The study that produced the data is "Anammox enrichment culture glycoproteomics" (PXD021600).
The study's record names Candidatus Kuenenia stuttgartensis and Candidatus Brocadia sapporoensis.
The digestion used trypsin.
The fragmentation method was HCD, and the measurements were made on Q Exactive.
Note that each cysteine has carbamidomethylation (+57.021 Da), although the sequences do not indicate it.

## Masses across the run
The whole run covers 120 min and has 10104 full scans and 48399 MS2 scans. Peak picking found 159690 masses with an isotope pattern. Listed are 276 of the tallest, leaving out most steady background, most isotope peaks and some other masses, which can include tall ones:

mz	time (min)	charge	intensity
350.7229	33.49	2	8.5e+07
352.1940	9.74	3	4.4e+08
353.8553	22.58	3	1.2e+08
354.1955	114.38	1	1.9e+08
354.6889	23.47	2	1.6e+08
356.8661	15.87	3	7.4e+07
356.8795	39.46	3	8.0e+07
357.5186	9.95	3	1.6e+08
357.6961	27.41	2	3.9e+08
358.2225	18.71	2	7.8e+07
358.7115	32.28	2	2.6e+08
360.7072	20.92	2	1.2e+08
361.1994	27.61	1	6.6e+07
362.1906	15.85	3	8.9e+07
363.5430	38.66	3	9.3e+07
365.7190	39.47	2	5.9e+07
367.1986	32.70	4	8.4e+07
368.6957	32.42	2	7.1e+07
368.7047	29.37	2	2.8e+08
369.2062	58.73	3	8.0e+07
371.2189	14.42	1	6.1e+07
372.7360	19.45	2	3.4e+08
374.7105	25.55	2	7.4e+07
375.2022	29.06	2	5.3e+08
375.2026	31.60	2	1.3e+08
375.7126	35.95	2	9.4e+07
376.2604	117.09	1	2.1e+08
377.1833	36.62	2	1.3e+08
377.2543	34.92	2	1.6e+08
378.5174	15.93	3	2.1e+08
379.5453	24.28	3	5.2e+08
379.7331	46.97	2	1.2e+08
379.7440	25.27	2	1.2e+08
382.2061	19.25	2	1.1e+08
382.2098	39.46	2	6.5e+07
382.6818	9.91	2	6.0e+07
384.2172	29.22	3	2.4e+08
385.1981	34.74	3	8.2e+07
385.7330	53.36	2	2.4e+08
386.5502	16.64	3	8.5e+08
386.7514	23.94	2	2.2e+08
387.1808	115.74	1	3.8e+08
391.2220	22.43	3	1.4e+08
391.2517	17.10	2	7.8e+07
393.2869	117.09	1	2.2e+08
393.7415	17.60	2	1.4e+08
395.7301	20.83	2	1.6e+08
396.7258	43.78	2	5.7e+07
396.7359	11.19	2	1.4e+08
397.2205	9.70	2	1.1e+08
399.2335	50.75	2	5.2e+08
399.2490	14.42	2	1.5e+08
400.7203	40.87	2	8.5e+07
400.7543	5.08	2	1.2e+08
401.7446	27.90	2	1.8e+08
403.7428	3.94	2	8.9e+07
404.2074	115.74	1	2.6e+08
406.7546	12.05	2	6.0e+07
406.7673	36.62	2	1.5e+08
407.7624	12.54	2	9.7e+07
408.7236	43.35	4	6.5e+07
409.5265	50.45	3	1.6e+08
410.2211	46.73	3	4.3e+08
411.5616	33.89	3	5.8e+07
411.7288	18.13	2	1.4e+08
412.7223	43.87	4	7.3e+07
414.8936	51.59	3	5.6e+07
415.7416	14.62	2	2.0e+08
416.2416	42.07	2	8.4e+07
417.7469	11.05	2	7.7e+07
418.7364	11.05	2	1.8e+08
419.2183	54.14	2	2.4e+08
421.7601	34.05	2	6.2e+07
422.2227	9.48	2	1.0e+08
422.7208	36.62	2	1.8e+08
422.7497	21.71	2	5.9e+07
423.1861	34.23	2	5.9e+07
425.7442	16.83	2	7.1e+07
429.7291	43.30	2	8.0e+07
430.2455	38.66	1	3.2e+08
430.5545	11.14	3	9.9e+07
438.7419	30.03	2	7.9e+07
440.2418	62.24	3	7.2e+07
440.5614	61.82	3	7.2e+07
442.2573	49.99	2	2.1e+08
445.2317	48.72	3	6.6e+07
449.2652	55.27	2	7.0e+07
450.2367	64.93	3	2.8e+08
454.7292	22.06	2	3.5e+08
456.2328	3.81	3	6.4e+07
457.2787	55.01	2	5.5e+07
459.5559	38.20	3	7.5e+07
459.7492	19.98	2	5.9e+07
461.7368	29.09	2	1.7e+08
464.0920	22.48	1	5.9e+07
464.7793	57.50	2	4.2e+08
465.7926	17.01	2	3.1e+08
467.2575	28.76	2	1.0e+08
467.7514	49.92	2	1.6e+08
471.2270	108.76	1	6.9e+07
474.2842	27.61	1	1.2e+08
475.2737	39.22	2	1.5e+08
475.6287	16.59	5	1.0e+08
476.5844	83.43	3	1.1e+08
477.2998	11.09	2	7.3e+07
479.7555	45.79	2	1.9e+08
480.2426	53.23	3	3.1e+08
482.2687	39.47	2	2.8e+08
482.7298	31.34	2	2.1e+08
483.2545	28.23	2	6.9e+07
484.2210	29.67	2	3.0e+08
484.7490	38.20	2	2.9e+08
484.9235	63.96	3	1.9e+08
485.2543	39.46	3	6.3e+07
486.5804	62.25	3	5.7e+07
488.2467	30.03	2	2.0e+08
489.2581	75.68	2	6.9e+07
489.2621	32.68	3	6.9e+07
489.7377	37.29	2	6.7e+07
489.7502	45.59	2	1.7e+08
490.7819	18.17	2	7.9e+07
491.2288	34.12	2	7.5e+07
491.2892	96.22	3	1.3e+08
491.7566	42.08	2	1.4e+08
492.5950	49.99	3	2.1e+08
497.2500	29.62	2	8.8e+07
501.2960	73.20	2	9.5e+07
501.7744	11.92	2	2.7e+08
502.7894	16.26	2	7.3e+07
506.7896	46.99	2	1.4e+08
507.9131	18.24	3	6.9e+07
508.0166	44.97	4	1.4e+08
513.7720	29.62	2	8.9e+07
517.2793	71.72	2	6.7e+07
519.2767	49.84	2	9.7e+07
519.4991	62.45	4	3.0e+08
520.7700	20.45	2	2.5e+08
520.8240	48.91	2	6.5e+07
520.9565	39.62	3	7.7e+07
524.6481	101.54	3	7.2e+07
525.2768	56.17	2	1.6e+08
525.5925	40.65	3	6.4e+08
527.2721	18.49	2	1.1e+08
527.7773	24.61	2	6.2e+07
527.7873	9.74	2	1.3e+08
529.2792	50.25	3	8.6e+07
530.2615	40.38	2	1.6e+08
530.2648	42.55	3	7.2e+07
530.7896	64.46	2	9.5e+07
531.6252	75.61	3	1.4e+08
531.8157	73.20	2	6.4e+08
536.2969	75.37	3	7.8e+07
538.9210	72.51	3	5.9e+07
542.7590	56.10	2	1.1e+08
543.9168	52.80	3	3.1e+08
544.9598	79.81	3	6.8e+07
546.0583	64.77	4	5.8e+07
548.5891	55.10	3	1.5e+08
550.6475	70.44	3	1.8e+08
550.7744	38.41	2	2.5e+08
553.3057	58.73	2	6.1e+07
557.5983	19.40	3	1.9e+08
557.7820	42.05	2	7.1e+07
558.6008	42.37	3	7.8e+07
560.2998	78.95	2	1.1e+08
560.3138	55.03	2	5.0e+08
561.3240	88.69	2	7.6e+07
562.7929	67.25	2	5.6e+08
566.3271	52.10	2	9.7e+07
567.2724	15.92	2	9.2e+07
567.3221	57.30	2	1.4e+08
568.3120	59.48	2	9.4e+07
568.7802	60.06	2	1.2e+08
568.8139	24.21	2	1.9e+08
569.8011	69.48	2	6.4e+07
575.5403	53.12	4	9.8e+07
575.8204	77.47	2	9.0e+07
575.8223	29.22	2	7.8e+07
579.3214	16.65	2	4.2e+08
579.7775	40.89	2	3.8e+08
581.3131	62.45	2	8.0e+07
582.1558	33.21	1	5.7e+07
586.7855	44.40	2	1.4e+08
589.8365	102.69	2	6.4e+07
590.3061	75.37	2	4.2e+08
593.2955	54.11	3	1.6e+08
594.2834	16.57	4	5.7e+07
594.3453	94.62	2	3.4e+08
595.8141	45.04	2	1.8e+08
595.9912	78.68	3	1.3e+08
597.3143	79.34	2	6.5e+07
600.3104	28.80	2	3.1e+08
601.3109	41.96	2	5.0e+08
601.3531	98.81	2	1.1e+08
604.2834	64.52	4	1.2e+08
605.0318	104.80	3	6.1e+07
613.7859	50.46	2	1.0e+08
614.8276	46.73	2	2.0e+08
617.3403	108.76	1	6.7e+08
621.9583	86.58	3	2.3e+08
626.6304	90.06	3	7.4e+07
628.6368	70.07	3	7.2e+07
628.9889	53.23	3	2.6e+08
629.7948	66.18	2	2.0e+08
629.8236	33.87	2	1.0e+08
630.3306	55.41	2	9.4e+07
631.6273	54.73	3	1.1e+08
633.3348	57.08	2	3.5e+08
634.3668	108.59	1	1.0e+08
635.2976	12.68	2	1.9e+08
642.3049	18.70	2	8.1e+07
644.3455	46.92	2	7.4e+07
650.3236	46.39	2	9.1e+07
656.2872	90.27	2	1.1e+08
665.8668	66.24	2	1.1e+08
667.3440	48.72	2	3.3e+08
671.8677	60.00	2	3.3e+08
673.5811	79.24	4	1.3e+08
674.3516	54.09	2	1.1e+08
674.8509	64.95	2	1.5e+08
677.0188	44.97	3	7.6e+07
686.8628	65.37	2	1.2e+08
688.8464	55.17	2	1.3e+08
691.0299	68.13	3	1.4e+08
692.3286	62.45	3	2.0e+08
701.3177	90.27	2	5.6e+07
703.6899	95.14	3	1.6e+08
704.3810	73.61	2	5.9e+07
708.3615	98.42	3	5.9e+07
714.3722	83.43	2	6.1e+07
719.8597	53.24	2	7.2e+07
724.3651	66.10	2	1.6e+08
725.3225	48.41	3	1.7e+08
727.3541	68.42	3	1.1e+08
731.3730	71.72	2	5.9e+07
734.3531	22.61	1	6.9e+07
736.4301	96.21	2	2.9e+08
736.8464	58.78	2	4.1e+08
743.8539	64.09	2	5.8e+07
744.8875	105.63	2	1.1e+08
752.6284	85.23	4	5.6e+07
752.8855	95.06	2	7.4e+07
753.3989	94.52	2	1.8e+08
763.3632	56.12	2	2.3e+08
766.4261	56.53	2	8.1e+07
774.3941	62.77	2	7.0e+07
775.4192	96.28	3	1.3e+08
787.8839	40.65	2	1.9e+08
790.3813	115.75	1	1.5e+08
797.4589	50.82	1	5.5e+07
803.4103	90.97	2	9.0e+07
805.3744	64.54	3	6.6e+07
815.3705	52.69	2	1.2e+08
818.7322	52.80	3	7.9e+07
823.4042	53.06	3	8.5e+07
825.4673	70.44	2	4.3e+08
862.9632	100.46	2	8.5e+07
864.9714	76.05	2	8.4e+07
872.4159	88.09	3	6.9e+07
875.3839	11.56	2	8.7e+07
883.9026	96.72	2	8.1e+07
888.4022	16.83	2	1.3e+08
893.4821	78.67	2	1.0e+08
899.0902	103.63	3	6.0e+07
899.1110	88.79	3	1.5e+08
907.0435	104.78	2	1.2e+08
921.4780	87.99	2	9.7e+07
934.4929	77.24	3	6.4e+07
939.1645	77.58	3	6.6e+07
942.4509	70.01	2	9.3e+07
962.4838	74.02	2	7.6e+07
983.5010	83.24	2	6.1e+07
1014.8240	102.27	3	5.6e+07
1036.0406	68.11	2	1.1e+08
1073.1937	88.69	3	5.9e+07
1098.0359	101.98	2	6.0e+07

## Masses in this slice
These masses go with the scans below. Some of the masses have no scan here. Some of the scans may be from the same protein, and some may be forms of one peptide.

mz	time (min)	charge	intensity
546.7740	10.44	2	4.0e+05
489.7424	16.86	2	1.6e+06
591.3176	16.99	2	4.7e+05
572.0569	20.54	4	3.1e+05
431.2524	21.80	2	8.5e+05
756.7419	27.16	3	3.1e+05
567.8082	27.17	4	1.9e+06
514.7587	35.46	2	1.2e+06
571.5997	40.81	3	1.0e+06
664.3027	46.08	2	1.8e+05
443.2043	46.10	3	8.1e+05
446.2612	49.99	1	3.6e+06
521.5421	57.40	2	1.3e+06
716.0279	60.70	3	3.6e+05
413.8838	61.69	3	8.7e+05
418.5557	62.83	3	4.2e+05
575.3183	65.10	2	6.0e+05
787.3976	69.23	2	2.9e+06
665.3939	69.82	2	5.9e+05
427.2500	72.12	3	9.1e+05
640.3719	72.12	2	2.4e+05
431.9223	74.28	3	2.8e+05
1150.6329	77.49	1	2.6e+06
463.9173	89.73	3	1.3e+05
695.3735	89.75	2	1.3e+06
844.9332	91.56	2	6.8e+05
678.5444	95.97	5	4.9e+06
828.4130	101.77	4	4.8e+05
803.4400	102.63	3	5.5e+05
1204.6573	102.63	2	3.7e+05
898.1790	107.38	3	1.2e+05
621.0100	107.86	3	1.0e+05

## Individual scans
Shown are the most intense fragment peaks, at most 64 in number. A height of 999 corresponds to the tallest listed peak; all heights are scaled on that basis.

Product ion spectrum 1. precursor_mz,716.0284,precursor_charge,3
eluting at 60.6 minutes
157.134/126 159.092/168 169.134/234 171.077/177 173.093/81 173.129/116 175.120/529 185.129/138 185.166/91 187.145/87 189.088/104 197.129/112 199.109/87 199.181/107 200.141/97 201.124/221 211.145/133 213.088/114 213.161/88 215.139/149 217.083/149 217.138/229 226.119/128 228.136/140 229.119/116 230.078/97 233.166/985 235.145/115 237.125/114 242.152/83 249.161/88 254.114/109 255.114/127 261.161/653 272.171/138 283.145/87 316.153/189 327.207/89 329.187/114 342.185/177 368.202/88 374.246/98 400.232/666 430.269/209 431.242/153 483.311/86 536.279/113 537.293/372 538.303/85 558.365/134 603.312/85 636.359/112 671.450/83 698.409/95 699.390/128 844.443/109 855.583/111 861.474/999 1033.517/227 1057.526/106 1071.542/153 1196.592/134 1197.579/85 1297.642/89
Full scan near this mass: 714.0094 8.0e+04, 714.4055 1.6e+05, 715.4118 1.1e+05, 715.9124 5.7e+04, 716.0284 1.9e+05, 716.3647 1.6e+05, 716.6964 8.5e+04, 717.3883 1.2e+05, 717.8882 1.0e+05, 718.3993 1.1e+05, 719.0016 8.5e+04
Call: FLLASTSETYGDPQVHPQR [high, 99%]
From: UDP-glucuronate decarboxylase (KsCSTR_05650, Q1Q016, Kuenenia stuttgartiensis)
Assigned peaks: 861.474 (y7) | 233.166 (a2) | 400.232 (y3) | 261.161 (b2) | 175.120 (y1) | 537.293 (y4) | 1033.517 (y9) | 171.077 (internal-ST-18) | 431.242 (y7^2+) | 217.083 (internal-SE) | 228.136 (internal-QV) | 185.129 (internal-LA) | 1196.592 (y10) | 226.119 (internal-PQ) | 157.134 (internal-LA-28) | 213.088 (internal-DP) | 636.359 (y5) | 844.443 (y7-17) | 189.088 (internal-ST) | 374.246 (b3) | 200.141 (internal-QV-28) | 1297.642 (y11)

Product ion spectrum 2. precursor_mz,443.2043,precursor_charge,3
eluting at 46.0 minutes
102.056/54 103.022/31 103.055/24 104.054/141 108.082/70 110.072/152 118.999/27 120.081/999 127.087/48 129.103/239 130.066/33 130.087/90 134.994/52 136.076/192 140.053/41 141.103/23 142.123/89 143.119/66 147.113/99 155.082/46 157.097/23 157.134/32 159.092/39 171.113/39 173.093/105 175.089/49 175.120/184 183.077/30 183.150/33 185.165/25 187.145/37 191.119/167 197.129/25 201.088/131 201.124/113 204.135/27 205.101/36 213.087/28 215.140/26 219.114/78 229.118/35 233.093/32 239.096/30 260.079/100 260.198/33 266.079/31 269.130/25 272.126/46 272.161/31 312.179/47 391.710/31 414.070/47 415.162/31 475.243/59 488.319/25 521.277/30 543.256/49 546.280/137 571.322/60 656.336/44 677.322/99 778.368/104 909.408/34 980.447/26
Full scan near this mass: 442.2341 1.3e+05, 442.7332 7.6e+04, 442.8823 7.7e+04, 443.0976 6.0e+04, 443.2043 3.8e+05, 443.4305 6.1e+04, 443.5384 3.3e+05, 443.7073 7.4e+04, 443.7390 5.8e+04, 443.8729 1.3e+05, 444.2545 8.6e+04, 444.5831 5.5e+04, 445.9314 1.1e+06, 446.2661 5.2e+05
Call: FAEAMTMAYHR [high, 99%]
From: UDP-glucuronate decarboxylase (KsCSTR_05650, Q1Q016, Kuenenia stuttgartiensis)
Assigned peaks: 120.081 (Imm-F) | 136.076 (Imm-Y) | 175.120 (y1) | 191.119 (a2) | 110.072 (Imm-H) | 104.054 (Imm-M) | 546.280 (y4) | 201.088 (internal-AE) | 173.093 (internal-AE-28) | 778.368 (y6) | 677.322 (y5) | 219.114 (b2) | 475.243 (y3) | 102.056 (Imm-E) | 312.179 (y2) | 272.126 (internal-AEA) | 909.408 (y7) | 183.077 (internal-AE-18) | 980.447 (y8)

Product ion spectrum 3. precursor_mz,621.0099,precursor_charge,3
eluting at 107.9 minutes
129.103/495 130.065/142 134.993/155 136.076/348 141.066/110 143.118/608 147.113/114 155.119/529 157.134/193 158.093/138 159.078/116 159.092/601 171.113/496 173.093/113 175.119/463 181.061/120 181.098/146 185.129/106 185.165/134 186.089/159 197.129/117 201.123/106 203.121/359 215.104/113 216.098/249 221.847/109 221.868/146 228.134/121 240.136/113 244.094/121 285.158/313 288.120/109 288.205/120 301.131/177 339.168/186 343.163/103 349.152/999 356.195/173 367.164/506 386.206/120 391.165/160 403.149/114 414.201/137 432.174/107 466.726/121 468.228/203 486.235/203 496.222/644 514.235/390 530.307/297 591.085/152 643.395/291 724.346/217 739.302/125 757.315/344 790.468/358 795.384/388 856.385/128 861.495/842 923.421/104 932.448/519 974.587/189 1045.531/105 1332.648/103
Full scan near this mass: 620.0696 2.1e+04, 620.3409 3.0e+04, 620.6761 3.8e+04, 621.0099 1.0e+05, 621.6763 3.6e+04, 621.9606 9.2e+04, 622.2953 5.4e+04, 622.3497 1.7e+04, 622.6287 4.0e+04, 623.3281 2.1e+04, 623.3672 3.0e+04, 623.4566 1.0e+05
Call: GINAVWNMIAFLNQIR isolated at M+1 [high, 98%]
From: Putative succinyl-diaminopimelate desuccinylase (dapE, Q1Q1P1, Kuenenia stuttgartiensis)
Assigned peaks: 861.495 (y7) | 143.118 (a2) | 159.092 (Imm-W) | 171.113 (b2) | 175.119 (y1) | 790.468 (y6) | 285.158 (b3) | 530.307 (y4) | 643.395 (y5) | 974.587 (y8) | 339.168 (b4-17) | 356.195 (b4) | 158.093 (y1-17) | 288.205 (y2) | 432.174 (internal-WNM)

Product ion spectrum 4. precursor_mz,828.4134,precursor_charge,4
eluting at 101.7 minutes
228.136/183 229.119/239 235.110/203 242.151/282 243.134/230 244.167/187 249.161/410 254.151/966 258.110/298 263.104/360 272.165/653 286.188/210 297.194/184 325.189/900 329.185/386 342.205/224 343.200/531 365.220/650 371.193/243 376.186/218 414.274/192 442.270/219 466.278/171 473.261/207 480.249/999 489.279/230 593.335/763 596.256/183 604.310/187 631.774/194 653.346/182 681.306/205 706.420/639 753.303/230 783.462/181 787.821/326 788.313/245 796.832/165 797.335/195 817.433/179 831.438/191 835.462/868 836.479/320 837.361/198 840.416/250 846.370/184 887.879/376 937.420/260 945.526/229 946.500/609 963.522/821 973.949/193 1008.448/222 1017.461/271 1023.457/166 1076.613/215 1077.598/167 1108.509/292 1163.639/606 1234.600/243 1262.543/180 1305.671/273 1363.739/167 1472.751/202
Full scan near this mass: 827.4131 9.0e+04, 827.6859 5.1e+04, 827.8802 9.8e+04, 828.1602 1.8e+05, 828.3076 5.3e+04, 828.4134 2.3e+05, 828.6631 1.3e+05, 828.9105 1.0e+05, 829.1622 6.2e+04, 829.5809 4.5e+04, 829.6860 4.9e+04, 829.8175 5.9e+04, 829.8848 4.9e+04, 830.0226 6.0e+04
Call: GITAVGFGPGDHDEAHAANESISIQELIDFAK isolated at M+1 [fairly high, 90%]
From: Putative succinyl-diaminopimelate desuccinylase (dapE, Q1Q1P1, Kuenenia stuttgartiensis)
Assigned peaks: 480.249 (y4) | 254.151 (b3-18) | 325.189 (b4-18) | 835.462 (y7) | 963.522 (y8) | 593.335 (y5) | 272.165 (b3) | 365.220 (y3) | 706.420 (y6) | 946.500 (y8-17) | 1163.639 (y10) | 343.200 (b4) | 329.185 (internal-SIQ) | 263.104 (internal-DF) | 258.110 (internal-QE) | 1108.509 (b23-18^2+) | 242.151 (internal-IQ) | 1017.461 (b21^2+) | 371.193 (internal-IQE) | 229.119 (internal-ID) | 243.134 (internal-EL) | 342.205 (internal-LID) | 1008.448 (b21-18^2+) | 442.270 (b5) | 1076.613 (y9) | 473.261 (y8-18^2+) | 235.110 (internal-DF-28) | 973.949 (b20^2+) | 414.274 (a5) | 244.167 (a3) | 228.136 (internal-AVG)

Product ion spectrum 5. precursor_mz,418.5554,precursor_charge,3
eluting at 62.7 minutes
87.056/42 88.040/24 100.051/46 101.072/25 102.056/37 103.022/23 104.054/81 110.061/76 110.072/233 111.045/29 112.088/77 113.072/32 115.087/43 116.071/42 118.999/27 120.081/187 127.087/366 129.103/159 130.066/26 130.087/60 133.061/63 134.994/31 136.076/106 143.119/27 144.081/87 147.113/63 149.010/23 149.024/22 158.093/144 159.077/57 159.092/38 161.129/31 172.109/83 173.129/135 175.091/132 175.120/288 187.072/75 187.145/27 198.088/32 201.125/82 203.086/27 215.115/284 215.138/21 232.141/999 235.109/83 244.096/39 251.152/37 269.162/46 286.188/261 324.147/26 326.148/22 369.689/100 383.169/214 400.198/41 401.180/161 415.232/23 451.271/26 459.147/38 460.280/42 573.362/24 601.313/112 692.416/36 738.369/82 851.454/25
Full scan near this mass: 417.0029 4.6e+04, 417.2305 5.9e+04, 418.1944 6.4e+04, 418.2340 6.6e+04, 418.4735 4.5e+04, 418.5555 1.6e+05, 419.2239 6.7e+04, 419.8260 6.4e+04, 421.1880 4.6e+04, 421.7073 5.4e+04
Call: AMSLLHWEPR[Methyl] [medium, 70%]
From: UDP-glucuronate decarboxylase (KsCSTR_05650, Q1Q016, Kuenenia stuttgartiensis), if the peptide is right
Assigned peaks: 286.188 (y2) | 110.072 (Imm-H) | 175.091 (a2) | 601.313 (y4) | 369.689 (y5^2+) | 172.109 (y1-17) | 738.369 (y5) | 104.054 (Imm-M) | 269.162 (y2-17) | 159.092 (Imm-W) | 102.056 (Imm-E) | 203.086 (b2) | 451.271 (internal-SLLH) | 851.454 (y6) | 415.232 (y3)

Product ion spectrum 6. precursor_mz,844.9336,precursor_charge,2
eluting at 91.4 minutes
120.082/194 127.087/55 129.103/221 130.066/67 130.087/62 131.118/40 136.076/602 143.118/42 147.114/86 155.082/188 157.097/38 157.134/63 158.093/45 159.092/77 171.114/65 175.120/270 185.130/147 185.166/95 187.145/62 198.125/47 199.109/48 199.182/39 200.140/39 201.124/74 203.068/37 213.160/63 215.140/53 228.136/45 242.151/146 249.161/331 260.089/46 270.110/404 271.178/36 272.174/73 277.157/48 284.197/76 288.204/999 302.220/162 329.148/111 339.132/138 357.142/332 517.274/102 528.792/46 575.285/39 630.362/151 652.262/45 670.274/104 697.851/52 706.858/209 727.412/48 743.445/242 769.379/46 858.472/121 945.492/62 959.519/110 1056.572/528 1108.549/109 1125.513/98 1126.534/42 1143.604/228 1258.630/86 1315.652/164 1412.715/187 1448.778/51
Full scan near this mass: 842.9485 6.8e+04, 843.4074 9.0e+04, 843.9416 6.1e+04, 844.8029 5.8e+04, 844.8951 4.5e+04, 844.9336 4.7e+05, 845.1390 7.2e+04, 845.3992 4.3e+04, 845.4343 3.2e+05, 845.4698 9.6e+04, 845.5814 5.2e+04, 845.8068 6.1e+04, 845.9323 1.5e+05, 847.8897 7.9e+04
Call: YLPGDSPTDIINDIR [high, 99%]
From: Putative succinyl-diaminopimelate desuccinylase (dapE, Q1Q1P1, Kuenenia stuttgartiensis)
Assigned peaks: 288.204 (y2) | 136.076 (Imm-Y) | 1056.572 (y9) | 270.110 (internal-PGD) | 357.142 (internal-PGDS) | 249.161 (a2) | 175.120 (y1) | 743.445 (y6) | 1143.604 (y10) | 706.858 (y13^2+) | 155.082 (internal-PG) | 1412.715 (y13) | 1315.652 (y12) | 630.362 (y5) | 858.472 (y7) | 959.519 (y8) | 517.274 (y4) | 1258.630 (y11) | 171.114 (internal-PT-28) | 127.087 (internal-PG-28) | 697.851 (y13-18^2+) | 277.157 (b2) | 199.109 (internal-PT) | 528.792 (y9^2+) | 260.089 (internal-GDS) | 158.093 (y1-17) | 228.136 (internal-IN) | 200.140 (internal-IN-28) | 203.068 (internal-DS) | 271.178 (y2-17)

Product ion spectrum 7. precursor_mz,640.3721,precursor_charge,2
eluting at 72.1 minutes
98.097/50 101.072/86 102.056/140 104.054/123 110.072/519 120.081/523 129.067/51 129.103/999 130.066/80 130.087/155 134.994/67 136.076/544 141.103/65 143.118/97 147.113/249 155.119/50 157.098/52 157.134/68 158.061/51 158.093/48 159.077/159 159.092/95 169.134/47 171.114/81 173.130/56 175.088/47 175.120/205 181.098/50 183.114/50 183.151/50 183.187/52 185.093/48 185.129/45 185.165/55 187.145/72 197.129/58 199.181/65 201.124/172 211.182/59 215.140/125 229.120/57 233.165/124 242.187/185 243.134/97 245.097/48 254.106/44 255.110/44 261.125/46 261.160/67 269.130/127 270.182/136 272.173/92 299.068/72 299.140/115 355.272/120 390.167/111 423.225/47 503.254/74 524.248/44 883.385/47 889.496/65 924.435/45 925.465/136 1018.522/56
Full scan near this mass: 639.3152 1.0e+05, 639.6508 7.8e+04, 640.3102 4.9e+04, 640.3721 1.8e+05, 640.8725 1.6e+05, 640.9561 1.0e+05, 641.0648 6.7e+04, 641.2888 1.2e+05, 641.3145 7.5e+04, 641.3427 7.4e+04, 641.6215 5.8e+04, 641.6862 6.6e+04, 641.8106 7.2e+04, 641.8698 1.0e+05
Call: LKIPYEIFEK [fairly high, 90%]
From: Putative succinyl-diaminopimelate desuccinylase (dapE, Q1Q1P1, Kuenenia stuttgartiensis)
Assigned peaks: 129.103 (y1-18) | 136.076 (Imm-Y) | 120.081 (Imm-F) | 147.113 (y1) | 242.187 (b2) | 130.087 (y1-17) | 102.056 (Imm-E) | 925.465 (y7) | 355.272 (b3) | 390.167 (internal-PYE) | 503.254 (internal-IPYE) | 423.225 (y3)

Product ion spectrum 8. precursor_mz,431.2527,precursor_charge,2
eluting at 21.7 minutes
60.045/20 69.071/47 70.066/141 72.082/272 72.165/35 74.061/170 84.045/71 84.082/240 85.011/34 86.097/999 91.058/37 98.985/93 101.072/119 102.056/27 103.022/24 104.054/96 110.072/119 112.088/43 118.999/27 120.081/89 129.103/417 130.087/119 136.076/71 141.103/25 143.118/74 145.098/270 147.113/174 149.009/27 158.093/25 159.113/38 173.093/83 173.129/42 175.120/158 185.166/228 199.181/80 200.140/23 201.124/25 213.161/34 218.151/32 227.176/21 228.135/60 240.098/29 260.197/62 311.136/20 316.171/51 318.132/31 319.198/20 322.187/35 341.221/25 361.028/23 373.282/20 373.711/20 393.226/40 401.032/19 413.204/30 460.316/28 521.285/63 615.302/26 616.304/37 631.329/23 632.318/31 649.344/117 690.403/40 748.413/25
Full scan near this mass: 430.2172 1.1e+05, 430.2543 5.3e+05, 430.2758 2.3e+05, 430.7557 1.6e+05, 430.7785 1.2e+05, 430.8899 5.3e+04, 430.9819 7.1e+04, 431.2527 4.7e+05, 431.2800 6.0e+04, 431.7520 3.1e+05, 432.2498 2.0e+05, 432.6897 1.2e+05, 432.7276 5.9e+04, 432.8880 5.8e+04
Call: IVQQAFR [high, 99%]
From: Putative RNA-directed DNA polymerase (KsCSTR_12710, Q1Q0T0, Kuenenia stuttgartiensis)
Assigned peaks: 86.097 (Imm-L/I) | 72.082 (Imm-V) | 185.166 (a2) | 175.120 (y1) | 101.072 (Imm-Q) | 649.344 (y5) | 120.081 (Imm-F) | 84.045 (Imm-Q-17) | 521.285 (y4) | 112.088 (Imm-R-17) | 393.226 (y3) | 322.187 (y2) | 213.161 (b2) | 632.318 (y5-17) | 748.413 (y6) | 158.093 (y1-17) | 341.221 (b3)

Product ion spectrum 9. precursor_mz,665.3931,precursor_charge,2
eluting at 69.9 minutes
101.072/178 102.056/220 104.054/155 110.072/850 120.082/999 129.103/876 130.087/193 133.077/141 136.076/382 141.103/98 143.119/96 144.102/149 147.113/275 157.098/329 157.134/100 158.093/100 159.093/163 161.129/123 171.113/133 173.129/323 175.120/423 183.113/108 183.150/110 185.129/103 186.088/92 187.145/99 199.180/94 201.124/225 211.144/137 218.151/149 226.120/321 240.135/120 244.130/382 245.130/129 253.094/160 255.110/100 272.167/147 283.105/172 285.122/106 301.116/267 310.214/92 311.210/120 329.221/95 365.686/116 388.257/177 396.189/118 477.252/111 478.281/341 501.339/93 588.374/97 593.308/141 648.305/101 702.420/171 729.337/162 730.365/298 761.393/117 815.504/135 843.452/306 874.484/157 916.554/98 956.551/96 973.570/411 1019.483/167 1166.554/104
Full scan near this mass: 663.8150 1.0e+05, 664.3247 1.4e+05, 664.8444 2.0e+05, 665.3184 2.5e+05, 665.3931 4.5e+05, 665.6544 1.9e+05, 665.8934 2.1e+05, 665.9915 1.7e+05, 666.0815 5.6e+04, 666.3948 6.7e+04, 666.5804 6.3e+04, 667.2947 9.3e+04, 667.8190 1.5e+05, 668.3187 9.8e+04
Call: VGSLGTLNSLGLAK [high, 99%]
From: UDP-glucuronate decarboxylase (KsCSTR_05650, Q1Q016, Kuenenia stuttgartiensis)
Assigned peaks: 129.103 (a2) | 973.570 (y10) | 244.130 (b3) | 478.281 (y10-18^2+) | 157.098 (b2) | 226.120 (b3-18) | 147.113 (y1) | 201.124 (y2-17) | 130.087 (y1-17) | 388.257 (y4) | 702.420 (y7) | 218.151 (y2) | 815.504 (y8) | 916.554 (y9) | 588.374 (y6) | 956.551 (y10-17) | 501.339 (y5)

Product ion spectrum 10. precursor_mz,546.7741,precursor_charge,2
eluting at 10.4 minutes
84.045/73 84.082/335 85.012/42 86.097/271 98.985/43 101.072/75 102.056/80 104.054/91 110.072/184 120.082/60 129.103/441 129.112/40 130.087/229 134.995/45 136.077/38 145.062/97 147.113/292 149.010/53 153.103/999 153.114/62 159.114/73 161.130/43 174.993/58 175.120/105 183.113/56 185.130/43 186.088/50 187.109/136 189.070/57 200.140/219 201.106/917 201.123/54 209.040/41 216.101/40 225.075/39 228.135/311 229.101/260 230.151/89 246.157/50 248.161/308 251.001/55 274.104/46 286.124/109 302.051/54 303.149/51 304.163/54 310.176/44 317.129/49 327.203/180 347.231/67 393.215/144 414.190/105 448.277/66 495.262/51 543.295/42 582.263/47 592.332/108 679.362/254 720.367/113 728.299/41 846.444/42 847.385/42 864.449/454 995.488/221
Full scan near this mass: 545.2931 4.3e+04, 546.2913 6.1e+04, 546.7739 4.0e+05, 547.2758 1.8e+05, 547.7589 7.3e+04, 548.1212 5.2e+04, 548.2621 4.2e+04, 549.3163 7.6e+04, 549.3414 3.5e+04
Call: PMGQSGSTVTK [high, 99%]
From: Putative succinyl-diaminopimelate desuccinylase (dapE, Q1Q1P1, Kuenenia stuttgartiensis)
Assigned peaks: 201.106 (a2) | 864.449 (y9) | 129.103 (y1-18) | 84.082 (Imm-K-17) | 248.161 (y2) | 147.113 (y1) | 229.101 (b2) | 679.362 (y7) | 130.087 (y1-17) | 995.488 (y10) | 286.124 (b3) | 592.332 (y6) | 104.054 (Imm-M) | 230.151 (y2-18) | 101.072 (Imm-Q) | 84.045 (Imm-Q-17) | 347.231 (y3) | 448.277 (y4) | 317.129 (internal-MGQ) | 846.444 (y9-18) | 728.299 (b8-18)

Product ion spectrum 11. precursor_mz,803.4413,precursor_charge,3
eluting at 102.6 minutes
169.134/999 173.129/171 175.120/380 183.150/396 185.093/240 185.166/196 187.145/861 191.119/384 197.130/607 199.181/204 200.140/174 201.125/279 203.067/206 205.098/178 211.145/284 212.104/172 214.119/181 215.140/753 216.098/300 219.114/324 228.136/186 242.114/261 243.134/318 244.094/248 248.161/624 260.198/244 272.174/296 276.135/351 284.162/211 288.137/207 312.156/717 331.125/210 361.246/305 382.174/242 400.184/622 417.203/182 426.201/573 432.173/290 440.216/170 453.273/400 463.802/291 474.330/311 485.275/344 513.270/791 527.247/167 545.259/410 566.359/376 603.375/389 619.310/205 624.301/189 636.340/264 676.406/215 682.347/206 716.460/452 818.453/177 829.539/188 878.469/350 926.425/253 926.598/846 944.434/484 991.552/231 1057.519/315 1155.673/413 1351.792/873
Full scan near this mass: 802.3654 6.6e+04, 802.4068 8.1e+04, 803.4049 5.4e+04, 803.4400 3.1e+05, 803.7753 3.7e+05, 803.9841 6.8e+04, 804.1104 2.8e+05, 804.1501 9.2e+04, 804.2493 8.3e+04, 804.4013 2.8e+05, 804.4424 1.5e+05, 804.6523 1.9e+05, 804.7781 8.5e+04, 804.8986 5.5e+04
Call: ITSDQPSTNIPVDNPLIEIITK [high, 99%]
From: Putative succinyl-diaminopimelate desuccinylase (dapE, Q1Q1P1, Kuenenia stuttgartiensis)
Assigned peaks: 1351.792 (y12) | 187.145 (a2) | 926.598 (y8) | 513.270 (internal-PSTNI) | 215.140 (b2) | 312.156 (internal-PVD) | 248.161 (y2) | 400.184 (internal-PSTN) | 197.130 (b2-18) | 426.201 (internal-PVDN) | 944.434 (b9) | 716.460 (y6) | 1155.673 (y10) | 545.259 (b5) | 453.273 (internal-PLIE) | 183.150 (internal-IP-28) | 603.375 (y5) | 566.359 (internal-PLIEI) | 243.134 (internal-IE) | 1057.519 (b10) | 474.330 (y4) | 361.246 (y3) | 216.098 (internal-TN) | 463.802 (y8^2+) | 432.173 (internal-TSDQ) | 211.145 (internal-IP) | 636.340 (internal-PVDNPL) | 926.425 (b9-18) | 244.094 (internal-DQ) | 185.093 (internal-PS) | 676.406 (y12^2+) | 284.162 (b3-18) | 331.125 (internal-SDQ) | 203.067 (internal-SD) | 624.301 (b6-18) | 829.539 (y7) | 228.136 (internal-NI) | 417.203 (b4) | 200.140 (internal-NI-28) | 212.104 (internal-NP) | 440.216 (internal-DNPL) | 527.247 (b5-18)

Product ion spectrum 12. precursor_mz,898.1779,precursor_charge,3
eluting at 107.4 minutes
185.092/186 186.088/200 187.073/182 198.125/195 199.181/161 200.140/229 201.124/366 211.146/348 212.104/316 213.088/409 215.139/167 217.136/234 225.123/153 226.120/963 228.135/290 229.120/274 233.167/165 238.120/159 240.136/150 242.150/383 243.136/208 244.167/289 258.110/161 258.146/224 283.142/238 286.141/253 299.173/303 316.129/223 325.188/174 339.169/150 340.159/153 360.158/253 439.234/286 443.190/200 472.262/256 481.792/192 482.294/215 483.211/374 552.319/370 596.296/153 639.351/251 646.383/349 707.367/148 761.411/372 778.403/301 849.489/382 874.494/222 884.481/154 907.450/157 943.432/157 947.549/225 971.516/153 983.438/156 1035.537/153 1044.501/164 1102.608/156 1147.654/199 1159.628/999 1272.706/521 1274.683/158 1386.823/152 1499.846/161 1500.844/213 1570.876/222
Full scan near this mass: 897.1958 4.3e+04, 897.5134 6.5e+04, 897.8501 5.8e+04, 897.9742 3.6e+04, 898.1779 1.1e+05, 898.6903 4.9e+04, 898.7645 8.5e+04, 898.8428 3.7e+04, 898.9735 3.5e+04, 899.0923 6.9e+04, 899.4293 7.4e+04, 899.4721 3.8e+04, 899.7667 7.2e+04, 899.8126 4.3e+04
Call: GTPQGGVISPLLANLIGDIIDKELEK isolated at M+2 [fairly high, 90%]
From: Putative RNA-directed DNA polymerase (KsCSTR_12710, Q1Q0T0, Kuenenia stuttgartiensis)
Assigned peaks: 1159.628 (y10) | 1272.706 (y11) | 761.411 (y6) | 552.319 (internal-PQGGVI) | 646.383 (y5) | 299.173 (internal-LAN) | 228.135 (a3) | 439.234 (internal-PQGGV) | 286.141 (internal-IGD) | 283.142 (internal-PQG) | 947.549 (y17^2+) | 258.146 (y2-18) | 1570.876 (y14) | 874.494 (y7) | 1500.844 (y13 13C) | 1499.846 (y13) | 238.120 (b3-18) | 1102.608 (y9)

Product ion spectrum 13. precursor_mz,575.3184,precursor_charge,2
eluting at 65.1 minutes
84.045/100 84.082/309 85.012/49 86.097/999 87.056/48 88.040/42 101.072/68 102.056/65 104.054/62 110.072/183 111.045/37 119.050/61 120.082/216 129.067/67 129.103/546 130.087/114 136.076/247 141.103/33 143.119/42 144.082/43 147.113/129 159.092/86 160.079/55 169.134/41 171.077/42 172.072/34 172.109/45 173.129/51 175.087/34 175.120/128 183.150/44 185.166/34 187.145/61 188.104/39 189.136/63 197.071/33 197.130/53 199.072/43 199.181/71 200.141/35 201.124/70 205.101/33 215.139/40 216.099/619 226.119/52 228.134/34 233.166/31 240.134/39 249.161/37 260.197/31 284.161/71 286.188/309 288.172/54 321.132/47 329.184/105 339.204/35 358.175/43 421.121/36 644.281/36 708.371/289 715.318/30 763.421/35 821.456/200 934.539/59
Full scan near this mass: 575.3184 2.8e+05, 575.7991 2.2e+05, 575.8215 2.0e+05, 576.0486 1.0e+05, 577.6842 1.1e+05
Call: TNIIGYIGE[Methyl]R [very low, 25%] / TNIIGYIGER[Methyl] [very low, 15%]
The peaks do not settle the modification site.
From: Putative succinyl-diaminopimelate desuccinylase (dapE, Q1Q1P1, Kuenenia stuttgartiensis), if the peptide is right
Assigned peaks for the first candidate: 86.097 (Imm-L/I) | 216.099 (b2) | 708.371 (y6) | 136.076 (Imm-Y) | 821.456 (y7) | 175.120 (y1) | 329.184 (b3) | 934.539 (y8) | 87.056 (Imm-N) | 199.072 (b2-17) | 358.175 (y3-17) | 188.104 (a2) | 200.141 (internal-NI-28) | 228.134 (internal-NI)

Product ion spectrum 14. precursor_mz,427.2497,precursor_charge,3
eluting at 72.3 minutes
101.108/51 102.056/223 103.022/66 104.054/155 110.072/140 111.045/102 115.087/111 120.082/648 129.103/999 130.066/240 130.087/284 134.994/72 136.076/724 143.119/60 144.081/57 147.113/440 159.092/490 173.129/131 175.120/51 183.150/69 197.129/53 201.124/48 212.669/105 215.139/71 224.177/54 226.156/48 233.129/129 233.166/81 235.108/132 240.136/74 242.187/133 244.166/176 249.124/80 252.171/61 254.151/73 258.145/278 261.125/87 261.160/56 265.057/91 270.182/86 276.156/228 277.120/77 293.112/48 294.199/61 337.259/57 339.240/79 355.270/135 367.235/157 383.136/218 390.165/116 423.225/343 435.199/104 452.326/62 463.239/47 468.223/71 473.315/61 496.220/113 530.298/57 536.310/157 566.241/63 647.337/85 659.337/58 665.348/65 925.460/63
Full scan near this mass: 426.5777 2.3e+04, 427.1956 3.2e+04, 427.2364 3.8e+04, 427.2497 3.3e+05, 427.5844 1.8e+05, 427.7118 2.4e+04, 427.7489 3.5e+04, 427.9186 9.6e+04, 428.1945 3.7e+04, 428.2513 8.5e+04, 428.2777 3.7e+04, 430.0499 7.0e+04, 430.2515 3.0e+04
The same neutral mass as scan 7, in a different charge state and at about the same time. Recurring here: scan 7's b2, b3, y1, y3 and y7.
Call: LKIPYEIFEK [high, 99%]
From: Putative succinyl-diaminopimelate desuccinylase (dapE, Q1Q1P1, Kuenenia stuttgartiensis)
Assigned peaks: 129.103 (y1-18) | 136.076 (Imm-Y) | 120.082 (Imm-F) | 147.113 (y1) | 423.225 (y3) | 130.087 (y1-17) | 258.145 (y2-18) | 276.156 (y2) | 102.056 (Imm-E) | 536.310 (y4) | 355.270 (b3) | 242.187 (b2) | 233.129 (internal-PY-28) | 390.165 (internal-PYE) | 261.125 (internal-PY) | 647.337 (y5-18) | 233.166 (internal-IF-28) | 249.124 (internal-FE-28) | 339.240 (internal-KIP) | 277.120 (internal-FE) | 665.348 (y5) | 925.460 (y7) | 452.326 (b4) | 337.259 (b3-18) | 261.160 (internal-IF) | 224.177 (b2-18) | 101.108 (Imm-K) | 293.112 (internal-YE) | 463.239 (y7^2+)

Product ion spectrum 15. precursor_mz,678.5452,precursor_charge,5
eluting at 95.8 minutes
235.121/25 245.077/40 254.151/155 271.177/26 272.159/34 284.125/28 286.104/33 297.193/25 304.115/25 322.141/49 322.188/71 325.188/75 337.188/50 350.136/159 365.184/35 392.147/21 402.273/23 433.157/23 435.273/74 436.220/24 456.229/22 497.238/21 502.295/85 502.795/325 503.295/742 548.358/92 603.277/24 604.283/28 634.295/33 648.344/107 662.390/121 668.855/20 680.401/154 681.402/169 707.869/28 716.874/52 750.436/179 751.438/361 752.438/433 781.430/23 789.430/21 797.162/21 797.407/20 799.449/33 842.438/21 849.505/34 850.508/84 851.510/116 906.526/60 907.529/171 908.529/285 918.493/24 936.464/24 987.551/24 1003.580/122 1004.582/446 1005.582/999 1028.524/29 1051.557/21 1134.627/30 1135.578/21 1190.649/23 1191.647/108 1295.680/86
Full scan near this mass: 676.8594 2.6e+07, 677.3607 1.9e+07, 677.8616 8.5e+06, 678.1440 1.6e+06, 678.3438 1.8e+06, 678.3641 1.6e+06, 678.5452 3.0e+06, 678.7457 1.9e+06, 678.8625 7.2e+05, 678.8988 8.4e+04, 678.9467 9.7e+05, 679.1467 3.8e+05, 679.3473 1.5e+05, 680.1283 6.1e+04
Call: unassigned

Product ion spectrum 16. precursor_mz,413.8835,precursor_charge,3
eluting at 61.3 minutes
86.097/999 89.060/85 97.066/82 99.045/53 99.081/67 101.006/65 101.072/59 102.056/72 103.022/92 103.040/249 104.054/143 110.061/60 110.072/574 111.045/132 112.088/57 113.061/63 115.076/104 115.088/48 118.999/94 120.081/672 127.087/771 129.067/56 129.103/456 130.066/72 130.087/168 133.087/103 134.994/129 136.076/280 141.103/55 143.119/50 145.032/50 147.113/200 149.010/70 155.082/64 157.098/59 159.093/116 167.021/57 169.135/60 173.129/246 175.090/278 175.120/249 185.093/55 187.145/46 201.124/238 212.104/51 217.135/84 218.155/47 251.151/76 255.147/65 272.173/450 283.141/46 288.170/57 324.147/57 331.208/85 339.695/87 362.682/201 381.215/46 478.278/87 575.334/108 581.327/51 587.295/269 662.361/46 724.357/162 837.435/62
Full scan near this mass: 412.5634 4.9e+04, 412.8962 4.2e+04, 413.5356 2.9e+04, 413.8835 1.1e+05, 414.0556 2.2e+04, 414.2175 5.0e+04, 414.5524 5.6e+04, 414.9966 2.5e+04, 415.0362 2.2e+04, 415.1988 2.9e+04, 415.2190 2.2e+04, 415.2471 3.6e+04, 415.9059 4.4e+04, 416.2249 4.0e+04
Call: AMSLLHWEPR [high, 99%]
From: UDP-glucuronate decarboxylase (KsCSTR_05650, Q1Q016, Kuenenia stuttgartiensis)
Assigned peaks: 86.097 (Imm-L/I) | 110.072 (Imm-H) | 272.173 (y2) | 175.090 (a2) | 587.295 (y4) | 175.120 (y1) | 362.682 (y5^2+) | 724.357 (y5) | 104.054 (Imm-M) | 159.093 (Imm-W) | 102.056 (Imm-E) | 255.147 (y2-17) | 837.435 (y6) | 112.088 (Imm-R-17)

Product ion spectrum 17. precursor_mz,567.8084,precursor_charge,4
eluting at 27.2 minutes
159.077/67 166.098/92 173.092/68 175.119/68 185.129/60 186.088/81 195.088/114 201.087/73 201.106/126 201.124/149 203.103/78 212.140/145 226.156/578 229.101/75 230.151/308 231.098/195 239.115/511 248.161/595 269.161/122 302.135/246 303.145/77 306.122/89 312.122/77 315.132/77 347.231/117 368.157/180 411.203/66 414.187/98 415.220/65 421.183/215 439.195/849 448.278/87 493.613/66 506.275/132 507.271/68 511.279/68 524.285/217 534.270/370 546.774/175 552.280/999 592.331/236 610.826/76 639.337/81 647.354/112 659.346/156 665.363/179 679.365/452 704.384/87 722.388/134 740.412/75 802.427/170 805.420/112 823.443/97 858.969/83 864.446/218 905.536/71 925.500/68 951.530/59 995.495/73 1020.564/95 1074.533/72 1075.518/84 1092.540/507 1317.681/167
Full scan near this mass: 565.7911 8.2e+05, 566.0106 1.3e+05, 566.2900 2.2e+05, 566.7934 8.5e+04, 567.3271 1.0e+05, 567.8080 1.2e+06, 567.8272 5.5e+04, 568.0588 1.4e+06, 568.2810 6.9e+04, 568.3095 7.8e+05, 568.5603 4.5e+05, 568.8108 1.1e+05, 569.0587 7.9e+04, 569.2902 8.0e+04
Compared with scan 10, the neutral mass is about 1175.67 Da heavier. Recurring here: scan 10's y2, y3, y4, y6, y7, y9 and y10.
Call: HTEAILGTKPKPMGQSGSTVTK [high, 99%]
From: Putative succinyl-diaminopimelate desuccinylase (dapE, Q1Q1P1, Kuenenia stuttgartiensis)
Assigned peaks: 552.280 (b5) | 439.195 (b4) | 248.161 (y2) | 226.156 (internal-KP) | 239.115 (b2) | 1092.540 (y11) | 679.365 (y7) | 534.270 (b5-18) | 230.151 (y2-18) | 302.135 (internal-TEA) | 592.331 (y6) | 864.446 (y9) | 524.285 (a5) | 421.183 (b4-18) | 231.098 (internal-TE) | 368.157 (b3) | 665.363 (b6) | 546.774 (y11^2+) | 802.427 (y16^2+) | 1317.681 (y13) | 659.346 (y13^2+) | 201.124 (internal-TV) | 722.388 (b7) | 201.106 (internal-PM-28) | 347.231 (y3) | 805.420 (b8-18) | 647.354 (b6-18) | 448.278 (y4) | 1075.518 (y11-17) | 858.969 (y17^2+) | 186.088 (internal-GQ) | 203.103 (internal-TE-28) | 610.826 (y12^2+) | 229.101 (internal-PM) | 201.087 (internal-EA) | 995.495 (y10) | 1074.533 (y11-18) | 173.092 (internal-EA-28) | 159.077 (internal-GT) | 411.203 (a4) | 415.220 (internal-TEAI) | 185.129 (internal-AI) | 951.530 (b9)

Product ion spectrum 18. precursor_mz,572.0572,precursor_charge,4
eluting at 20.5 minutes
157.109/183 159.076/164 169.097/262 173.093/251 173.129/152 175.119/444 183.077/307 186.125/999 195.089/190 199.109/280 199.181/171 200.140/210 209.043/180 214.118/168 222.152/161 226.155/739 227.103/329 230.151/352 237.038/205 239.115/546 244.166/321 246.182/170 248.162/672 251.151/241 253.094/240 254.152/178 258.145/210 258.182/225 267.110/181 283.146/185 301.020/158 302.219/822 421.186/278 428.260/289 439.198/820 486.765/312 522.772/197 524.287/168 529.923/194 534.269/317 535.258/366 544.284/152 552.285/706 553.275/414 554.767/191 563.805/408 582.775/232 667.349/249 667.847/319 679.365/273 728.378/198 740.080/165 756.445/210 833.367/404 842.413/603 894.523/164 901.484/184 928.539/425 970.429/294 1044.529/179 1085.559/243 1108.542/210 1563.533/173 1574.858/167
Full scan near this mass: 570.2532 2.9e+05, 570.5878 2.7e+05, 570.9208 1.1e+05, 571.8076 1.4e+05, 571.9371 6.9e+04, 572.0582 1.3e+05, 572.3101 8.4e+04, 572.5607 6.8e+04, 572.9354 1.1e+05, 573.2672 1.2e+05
Call: HTEAILGTKPKPM[Oxidation]GQSGSTVTK isolated at M+1 [fairly high, 90%]
From: Putative succinyl-diaminopimelate desuccinylase (dapE, Q1Q1P1, Kuenenia stuttgartiensis)
Assigned peaks: 439.198 (b4) | 552.285 (b5) | 248.162 (y2) | 239.115 (b2) | 230.151 (y2-18) | 667.847 (y13^2+ 13C) | 534.269 (b5-18) | 421.186 (b4-18) | 679.365 (y7) | 667.349 (y13^2+) | 1108.542 (y11) | 522.772 (y11-64^2+) | 554.767 (y11^2+) | 524.287 (a5)

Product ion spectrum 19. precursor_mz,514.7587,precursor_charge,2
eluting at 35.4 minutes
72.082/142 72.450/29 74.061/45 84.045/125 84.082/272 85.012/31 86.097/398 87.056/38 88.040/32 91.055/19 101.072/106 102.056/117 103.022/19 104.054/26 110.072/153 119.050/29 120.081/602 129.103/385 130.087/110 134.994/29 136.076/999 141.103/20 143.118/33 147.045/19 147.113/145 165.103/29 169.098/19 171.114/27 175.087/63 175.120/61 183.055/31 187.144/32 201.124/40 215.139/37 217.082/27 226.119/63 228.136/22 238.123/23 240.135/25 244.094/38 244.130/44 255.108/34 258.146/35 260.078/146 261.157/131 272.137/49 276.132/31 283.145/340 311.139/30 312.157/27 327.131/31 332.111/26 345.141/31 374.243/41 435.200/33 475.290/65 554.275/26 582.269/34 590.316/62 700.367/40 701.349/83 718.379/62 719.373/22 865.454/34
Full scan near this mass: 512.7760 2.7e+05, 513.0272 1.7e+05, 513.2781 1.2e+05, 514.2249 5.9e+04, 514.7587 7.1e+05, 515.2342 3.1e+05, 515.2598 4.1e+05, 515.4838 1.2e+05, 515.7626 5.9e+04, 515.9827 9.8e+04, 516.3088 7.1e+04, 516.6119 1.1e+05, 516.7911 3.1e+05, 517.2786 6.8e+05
Call: YFQDTLNK [high, 99%]
From: UDP-glucuronate decarboxylase (KsCSTR_05650, Q1Q016, Kuenenia stuttgartiensis)
Assigned peaks: 136.076 (Imm-Y) | 120.081 (Imm-F) | 86.097 (Imm-L/I) | 129.103 (y1-18) | 283.145 (a2) | 84.082 (Imm-K-17) | 147.113 (y1) | 261.157 (y2) | 84.045 (Imm-Q-17) | 130.087 (y1-17) | 101.072 (Imm-Q) | 701.349 (y6-17) | 475.290 (y4) | 590.316 (y5) | 718.379 (y6) | 74.061 (Imm-T) | 244.130 (y2-17) | 374.243 (y3) | 700.367 (y6-18) | 244.094 (internal-QD) | 87.056 (Imm-N) | 215.139 (internal-TL) | 865.454 (y7) | 88.040 (Imm-D) | 187.144 (internal-TL-28) | 345.141 (internal-QDT) | 327.131 (internal-QDT-18) | 311.139 (b2) | 217.082 (internal-DT) | 228.136 (internal-LN)

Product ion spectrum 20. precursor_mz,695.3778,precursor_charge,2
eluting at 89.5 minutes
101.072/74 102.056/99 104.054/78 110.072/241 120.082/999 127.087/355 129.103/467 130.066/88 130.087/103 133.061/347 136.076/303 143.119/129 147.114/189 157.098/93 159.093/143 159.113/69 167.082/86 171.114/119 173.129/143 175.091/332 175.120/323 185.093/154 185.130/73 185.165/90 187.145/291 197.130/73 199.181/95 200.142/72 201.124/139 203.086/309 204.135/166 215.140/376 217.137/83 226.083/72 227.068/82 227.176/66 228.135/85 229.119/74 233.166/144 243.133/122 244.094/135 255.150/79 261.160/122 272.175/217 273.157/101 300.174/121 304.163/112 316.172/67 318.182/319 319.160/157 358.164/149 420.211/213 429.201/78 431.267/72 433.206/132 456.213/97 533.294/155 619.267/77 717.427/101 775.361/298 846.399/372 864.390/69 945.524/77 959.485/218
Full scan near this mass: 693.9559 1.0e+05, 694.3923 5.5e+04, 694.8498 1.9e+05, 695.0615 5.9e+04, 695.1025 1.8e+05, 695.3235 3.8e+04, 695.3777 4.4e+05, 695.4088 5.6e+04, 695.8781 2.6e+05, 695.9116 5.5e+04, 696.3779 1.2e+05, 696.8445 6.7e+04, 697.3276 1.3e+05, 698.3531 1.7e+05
Call: GLFLLAGVADEER [high, 99%]
From: Putative succinyl-diaminopimelate desuccinylase (dapE, Q1Q1P1, Kuenenia stuttgartiensis)
Assigned peaks: 120.082 (Imm-F) | 846.399 (y8) | 175.120 (y1) | 318.182 (b3) | 775.361 (y7) | 959.485 (y9) | 433.206 (y3) | 143.119 (a2) | 300.174 (b3-18) | 171.114 (b2) | 304.163 (y2) | 102.056 (Imm-E) | 228.135 (internal-AGV) | 619.267 (y5) | 431.267 (b4)

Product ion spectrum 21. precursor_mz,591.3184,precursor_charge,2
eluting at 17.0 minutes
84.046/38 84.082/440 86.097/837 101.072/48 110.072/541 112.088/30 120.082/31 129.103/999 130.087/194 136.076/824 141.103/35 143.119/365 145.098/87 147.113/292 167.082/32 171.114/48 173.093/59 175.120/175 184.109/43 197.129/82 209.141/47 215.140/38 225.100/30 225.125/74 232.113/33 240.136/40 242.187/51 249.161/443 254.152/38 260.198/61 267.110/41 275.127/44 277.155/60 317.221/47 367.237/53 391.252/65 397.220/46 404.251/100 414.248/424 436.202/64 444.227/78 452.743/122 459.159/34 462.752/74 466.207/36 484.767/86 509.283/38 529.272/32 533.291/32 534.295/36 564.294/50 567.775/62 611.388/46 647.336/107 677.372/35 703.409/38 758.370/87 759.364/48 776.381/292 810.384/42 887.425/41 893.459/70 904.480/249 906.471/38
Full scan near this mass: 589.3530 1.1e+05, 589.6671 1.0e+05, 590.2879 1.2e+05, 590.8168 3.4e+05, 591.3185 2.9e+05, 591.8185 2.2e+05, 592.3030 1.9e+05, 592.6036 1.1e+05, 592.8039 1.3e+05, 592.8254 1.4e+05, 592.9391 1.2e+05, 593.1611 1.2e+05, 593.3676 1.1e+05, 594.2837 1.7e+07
Call: YLKENESGLK isolated at M+1 [high, 99%]
From: Putative succinyl-diaminopimelate desuccinylase (dapE, Q1Q1P1, Kuenenia stuttgartiensis)
Assigned peaks: 129.103 (y1-18) | 86.097 (Imm-L/I) | 136.076 (Imm-Y) | 249.161 (a2) | 84.082 (Imm-K-17) | 143.119 (internal-GL-28) | 147.113 (y1) | 776.381 (y7) | 904.480 (y8) | 130.087 (y1-17) | 452.743 (y8^2+) | 647.336 (y6) | 404.251 (y4) | 758.370 (y7-18) | 444.227 (y8-17^2+) | 260.198 (y2) | 277.155 (b2) | 242.187 (y2-18) | 759.364 (b6-18) | 171.114 (internal-GL) | 317.221 (y3) | 509.283 (y9^2+) | 84.046 (Imm-E-18) | 534.295 (b4) | 533.291 (y5)

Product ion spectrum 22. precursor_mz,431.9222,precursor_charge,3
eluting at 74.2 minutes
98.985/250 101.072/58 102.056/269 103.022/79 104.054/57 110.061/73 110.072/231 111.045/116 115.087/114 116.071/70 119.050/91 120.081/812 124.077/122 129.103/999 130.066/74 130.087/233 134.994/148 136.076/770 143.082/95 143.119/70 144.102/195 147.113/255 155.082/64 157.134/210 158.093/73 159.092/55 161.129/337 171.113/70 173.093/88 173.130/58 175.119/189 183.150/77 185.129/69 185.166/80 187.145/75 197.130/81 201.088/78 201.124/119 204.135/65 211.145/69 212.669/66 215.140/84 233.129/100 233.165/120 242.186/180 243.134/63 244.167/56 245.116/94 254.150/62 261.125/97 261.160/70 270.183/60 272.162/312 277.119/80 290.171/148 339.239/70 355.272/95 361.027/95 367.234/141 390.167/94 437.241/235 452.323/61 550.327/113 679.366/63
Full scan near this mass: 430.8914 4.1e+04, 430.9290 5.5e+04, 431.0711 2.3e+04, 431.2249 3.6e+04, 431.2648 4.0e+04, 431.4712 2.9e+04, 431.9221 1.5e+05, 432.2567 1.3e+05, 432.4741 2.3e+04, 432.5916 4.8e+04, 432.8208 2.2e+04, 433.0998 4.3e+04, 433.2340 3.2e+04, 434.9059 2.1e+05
Relative to scan 7, this peptide measures about 14.02 Da heavier. Recurring here: that scan's b2, b3 and y1. Moved by the same mass: that scan's y3 to 437.241.
Call: LKIPYEIFE[Methyl]K [fairly high, 90%]
From: Putative succinyl-diaminopimelate desuccinylase (dapE, Q1Q1P1, Kuenenia stuttgartiensis)
Assigned peaks: 129.103 (y1-18) | 120.081 (Imm-F) | 136.076 (Imm-Y) | 272.162 (y2-18) | 102.056 (Imm-E) | 147.113 (y1) | 437.241 (y3) | 130.087 (y1-17) | 242.186 (b2) | 290.171 (y2) | 550.327 (y4) | 355.272 (b3) | 390.167 (internal-PYE) | 339.239 (internal-KIP) | 679.366 (y5) | 452.323 (b4)

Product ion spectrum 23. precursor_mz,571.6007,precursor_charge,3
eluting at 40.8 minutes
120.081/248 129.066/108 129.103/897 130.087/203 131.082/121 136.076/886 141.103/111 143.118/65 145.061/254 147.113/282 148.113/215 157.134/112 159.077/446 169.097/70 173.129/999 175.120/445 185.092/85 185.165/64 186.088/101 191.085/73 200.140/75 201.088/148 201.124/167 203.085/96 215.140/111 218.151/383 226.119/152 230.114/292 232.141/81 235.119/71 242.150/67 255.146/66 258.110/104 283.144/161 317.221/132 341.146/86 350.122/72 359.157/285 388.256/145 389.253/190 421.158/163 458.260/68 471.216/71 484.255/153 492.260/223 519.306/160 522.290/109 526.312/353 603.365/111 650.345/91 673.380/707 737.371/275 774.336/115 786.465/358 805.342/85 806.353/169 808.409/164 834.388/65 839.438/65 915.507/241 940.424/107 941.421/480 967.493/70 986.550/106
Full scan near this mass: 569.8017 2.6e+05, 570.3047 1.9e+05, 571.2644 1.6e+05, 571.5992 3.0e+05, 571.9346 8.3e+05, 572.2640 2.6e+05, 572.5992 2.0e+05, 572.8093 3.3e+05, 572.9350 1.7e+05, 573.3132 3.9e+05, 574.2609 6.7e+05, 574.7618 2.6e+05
Call: GSSDNKGQMASMMAVAK [high, 99%]
From: Putative succinyl-diaminopimelate desuccinylase (dapE, Q1Q1P1, Kuenenia stuttgartiensis)
Assigned peaks: 129.103 (y1-18) | 218.151 (y2) | 147.113 (y1) | 737.371 (y7) | 145.061 (b2) | 130.087 (y1-17) | 201.124 (y2-17) | 808.409 (y8) | 388.256 (y4) | 317.221 (y3) | 774.336 (b8) | 650.345 (y6) | 200.140 (y2-18)

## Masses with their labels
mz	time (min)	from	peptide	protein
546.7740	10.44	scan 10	PMGQSGSTVTK	dapE
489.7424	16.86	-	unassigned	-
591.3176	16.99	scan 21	YLKENESGLK isolated at M+1	dapE
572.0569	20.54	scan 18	HTEAILGTKPKPM[Oxidation]GQSGSTVTK isolated at M+1	dapE
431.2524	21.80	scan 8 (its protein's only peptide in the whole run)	IVQQAFR	Putative RNA-directed DNA polymerase (Q1Q0T0) (rests on one peptide)
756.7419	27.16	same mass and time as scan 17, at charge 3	HTEAILGTKPKPMGQSGSTVTK	dapE
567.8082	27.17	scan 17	HTEAILGTKPKPMGQSGSTVTK	dapE
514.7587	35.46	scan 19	YFQDTLNK	UDP-glucuronate decarboxylase (Q1Q016)
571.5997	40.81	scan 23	GSSDNKGQMASMMAVAK	dapE
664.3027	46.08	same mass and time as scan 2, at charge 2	FAEAMTMAYHR	UDP-glucuronate decarboxylase (Q1Q016)
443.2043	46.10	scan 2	FAEAMTMAYHR	UDP-glucuronate decarboxylase (Q1Q016)
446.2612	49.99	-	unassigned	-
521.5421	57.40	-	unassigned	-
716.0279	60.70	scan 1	FLLASTSETYGDPQVHPQR	UDP-glucuronate decarboxylase (Q1Q016)
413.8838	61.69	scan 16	AMSLLHWEPR	UDP-glucuronate decarboxylase (Q1Q016)
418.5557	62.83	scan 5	AMSLLHWEPR[Methyl] (uncertain)	UDP-glucuronate decarboxylase (Q1Q016), if the peptide is right
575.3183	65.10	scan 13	TNIIGYIGE[Methyl]R (only a guess)	dapE, if the peptide is right
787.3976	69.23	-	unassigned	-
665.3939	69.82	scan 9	VGSLGTLNSLGLAK	UDP-glucuronate decarboxylase (Q1Q016)
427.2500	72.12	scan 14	LKIPYEIFEK	dapE
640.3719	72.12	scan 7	LKIPYEIFEK	dapE
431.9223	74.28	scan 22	LKIPYEIFE[Methyl]K	dapE
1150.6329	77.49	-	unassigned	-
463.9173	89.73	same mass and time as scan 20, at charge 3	GLFLLAGVADEER	dapE
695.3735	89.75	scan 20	GLFLLAGVADEER	dapE
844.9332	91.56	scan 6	YLPGDSPTDIINDIR	dapE
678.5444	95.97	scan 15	unassigned	-
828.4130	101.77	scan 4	GITAVGFGPGDHDEAHAANESISIQELIDFAK isolated at M+1	dapE
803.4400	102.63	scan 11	ITSDQPSTNIPVDNPLIEIITK	dapE
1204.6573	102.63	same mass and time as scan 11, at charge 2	ITSDQPSTNIPVDNPLIEIITK	dapE
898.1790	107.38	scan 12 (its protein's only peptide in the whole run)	GTPQGGVISPLLANLIGDIIDKELEK isolated at M+2	Putative RNA-directed DNA polymerase (Q1Q0T0) (rests on one peptide)
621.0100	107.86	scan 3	GINAVWNMIAFLNQIR isolated at M+1	dapE

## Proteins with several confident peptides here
- Scans 1, 2, 9, 16 and 19: 5 peptides of UDP-glucuronate decarboxylase (KsCSTR_05650, Q1Q016, Kuenenia stuttgartiensis). These scans cover residues 92-105, 111-129, 151-161, 282-291 and 304-311 of its 313 residues. Scan 5 may belong here too.
- Scans 3, 4, 6, 7, 10, 11, 14, 17, 18, 20, 21, 22 and 23: 10 peptides of Putative succinyl-diaminopimelate desuccinylase (dapE, Q1Q1P1, Kuenenia stuttgartiensis). These scans cover residues 52-61, 117-156, 215-230, 273-287, 305-348 and 354-385 of its 396 residues. Scan 13 may belong here too.
- Scans 8 and 12: 2 peptides of Putative RNA-directed DNA polymerase (KsCSTR_12710, Q1Q0T0, Kuenenia stuttgartiensis). These scans cover residues 90-96 and 192-217 of its 298 residues.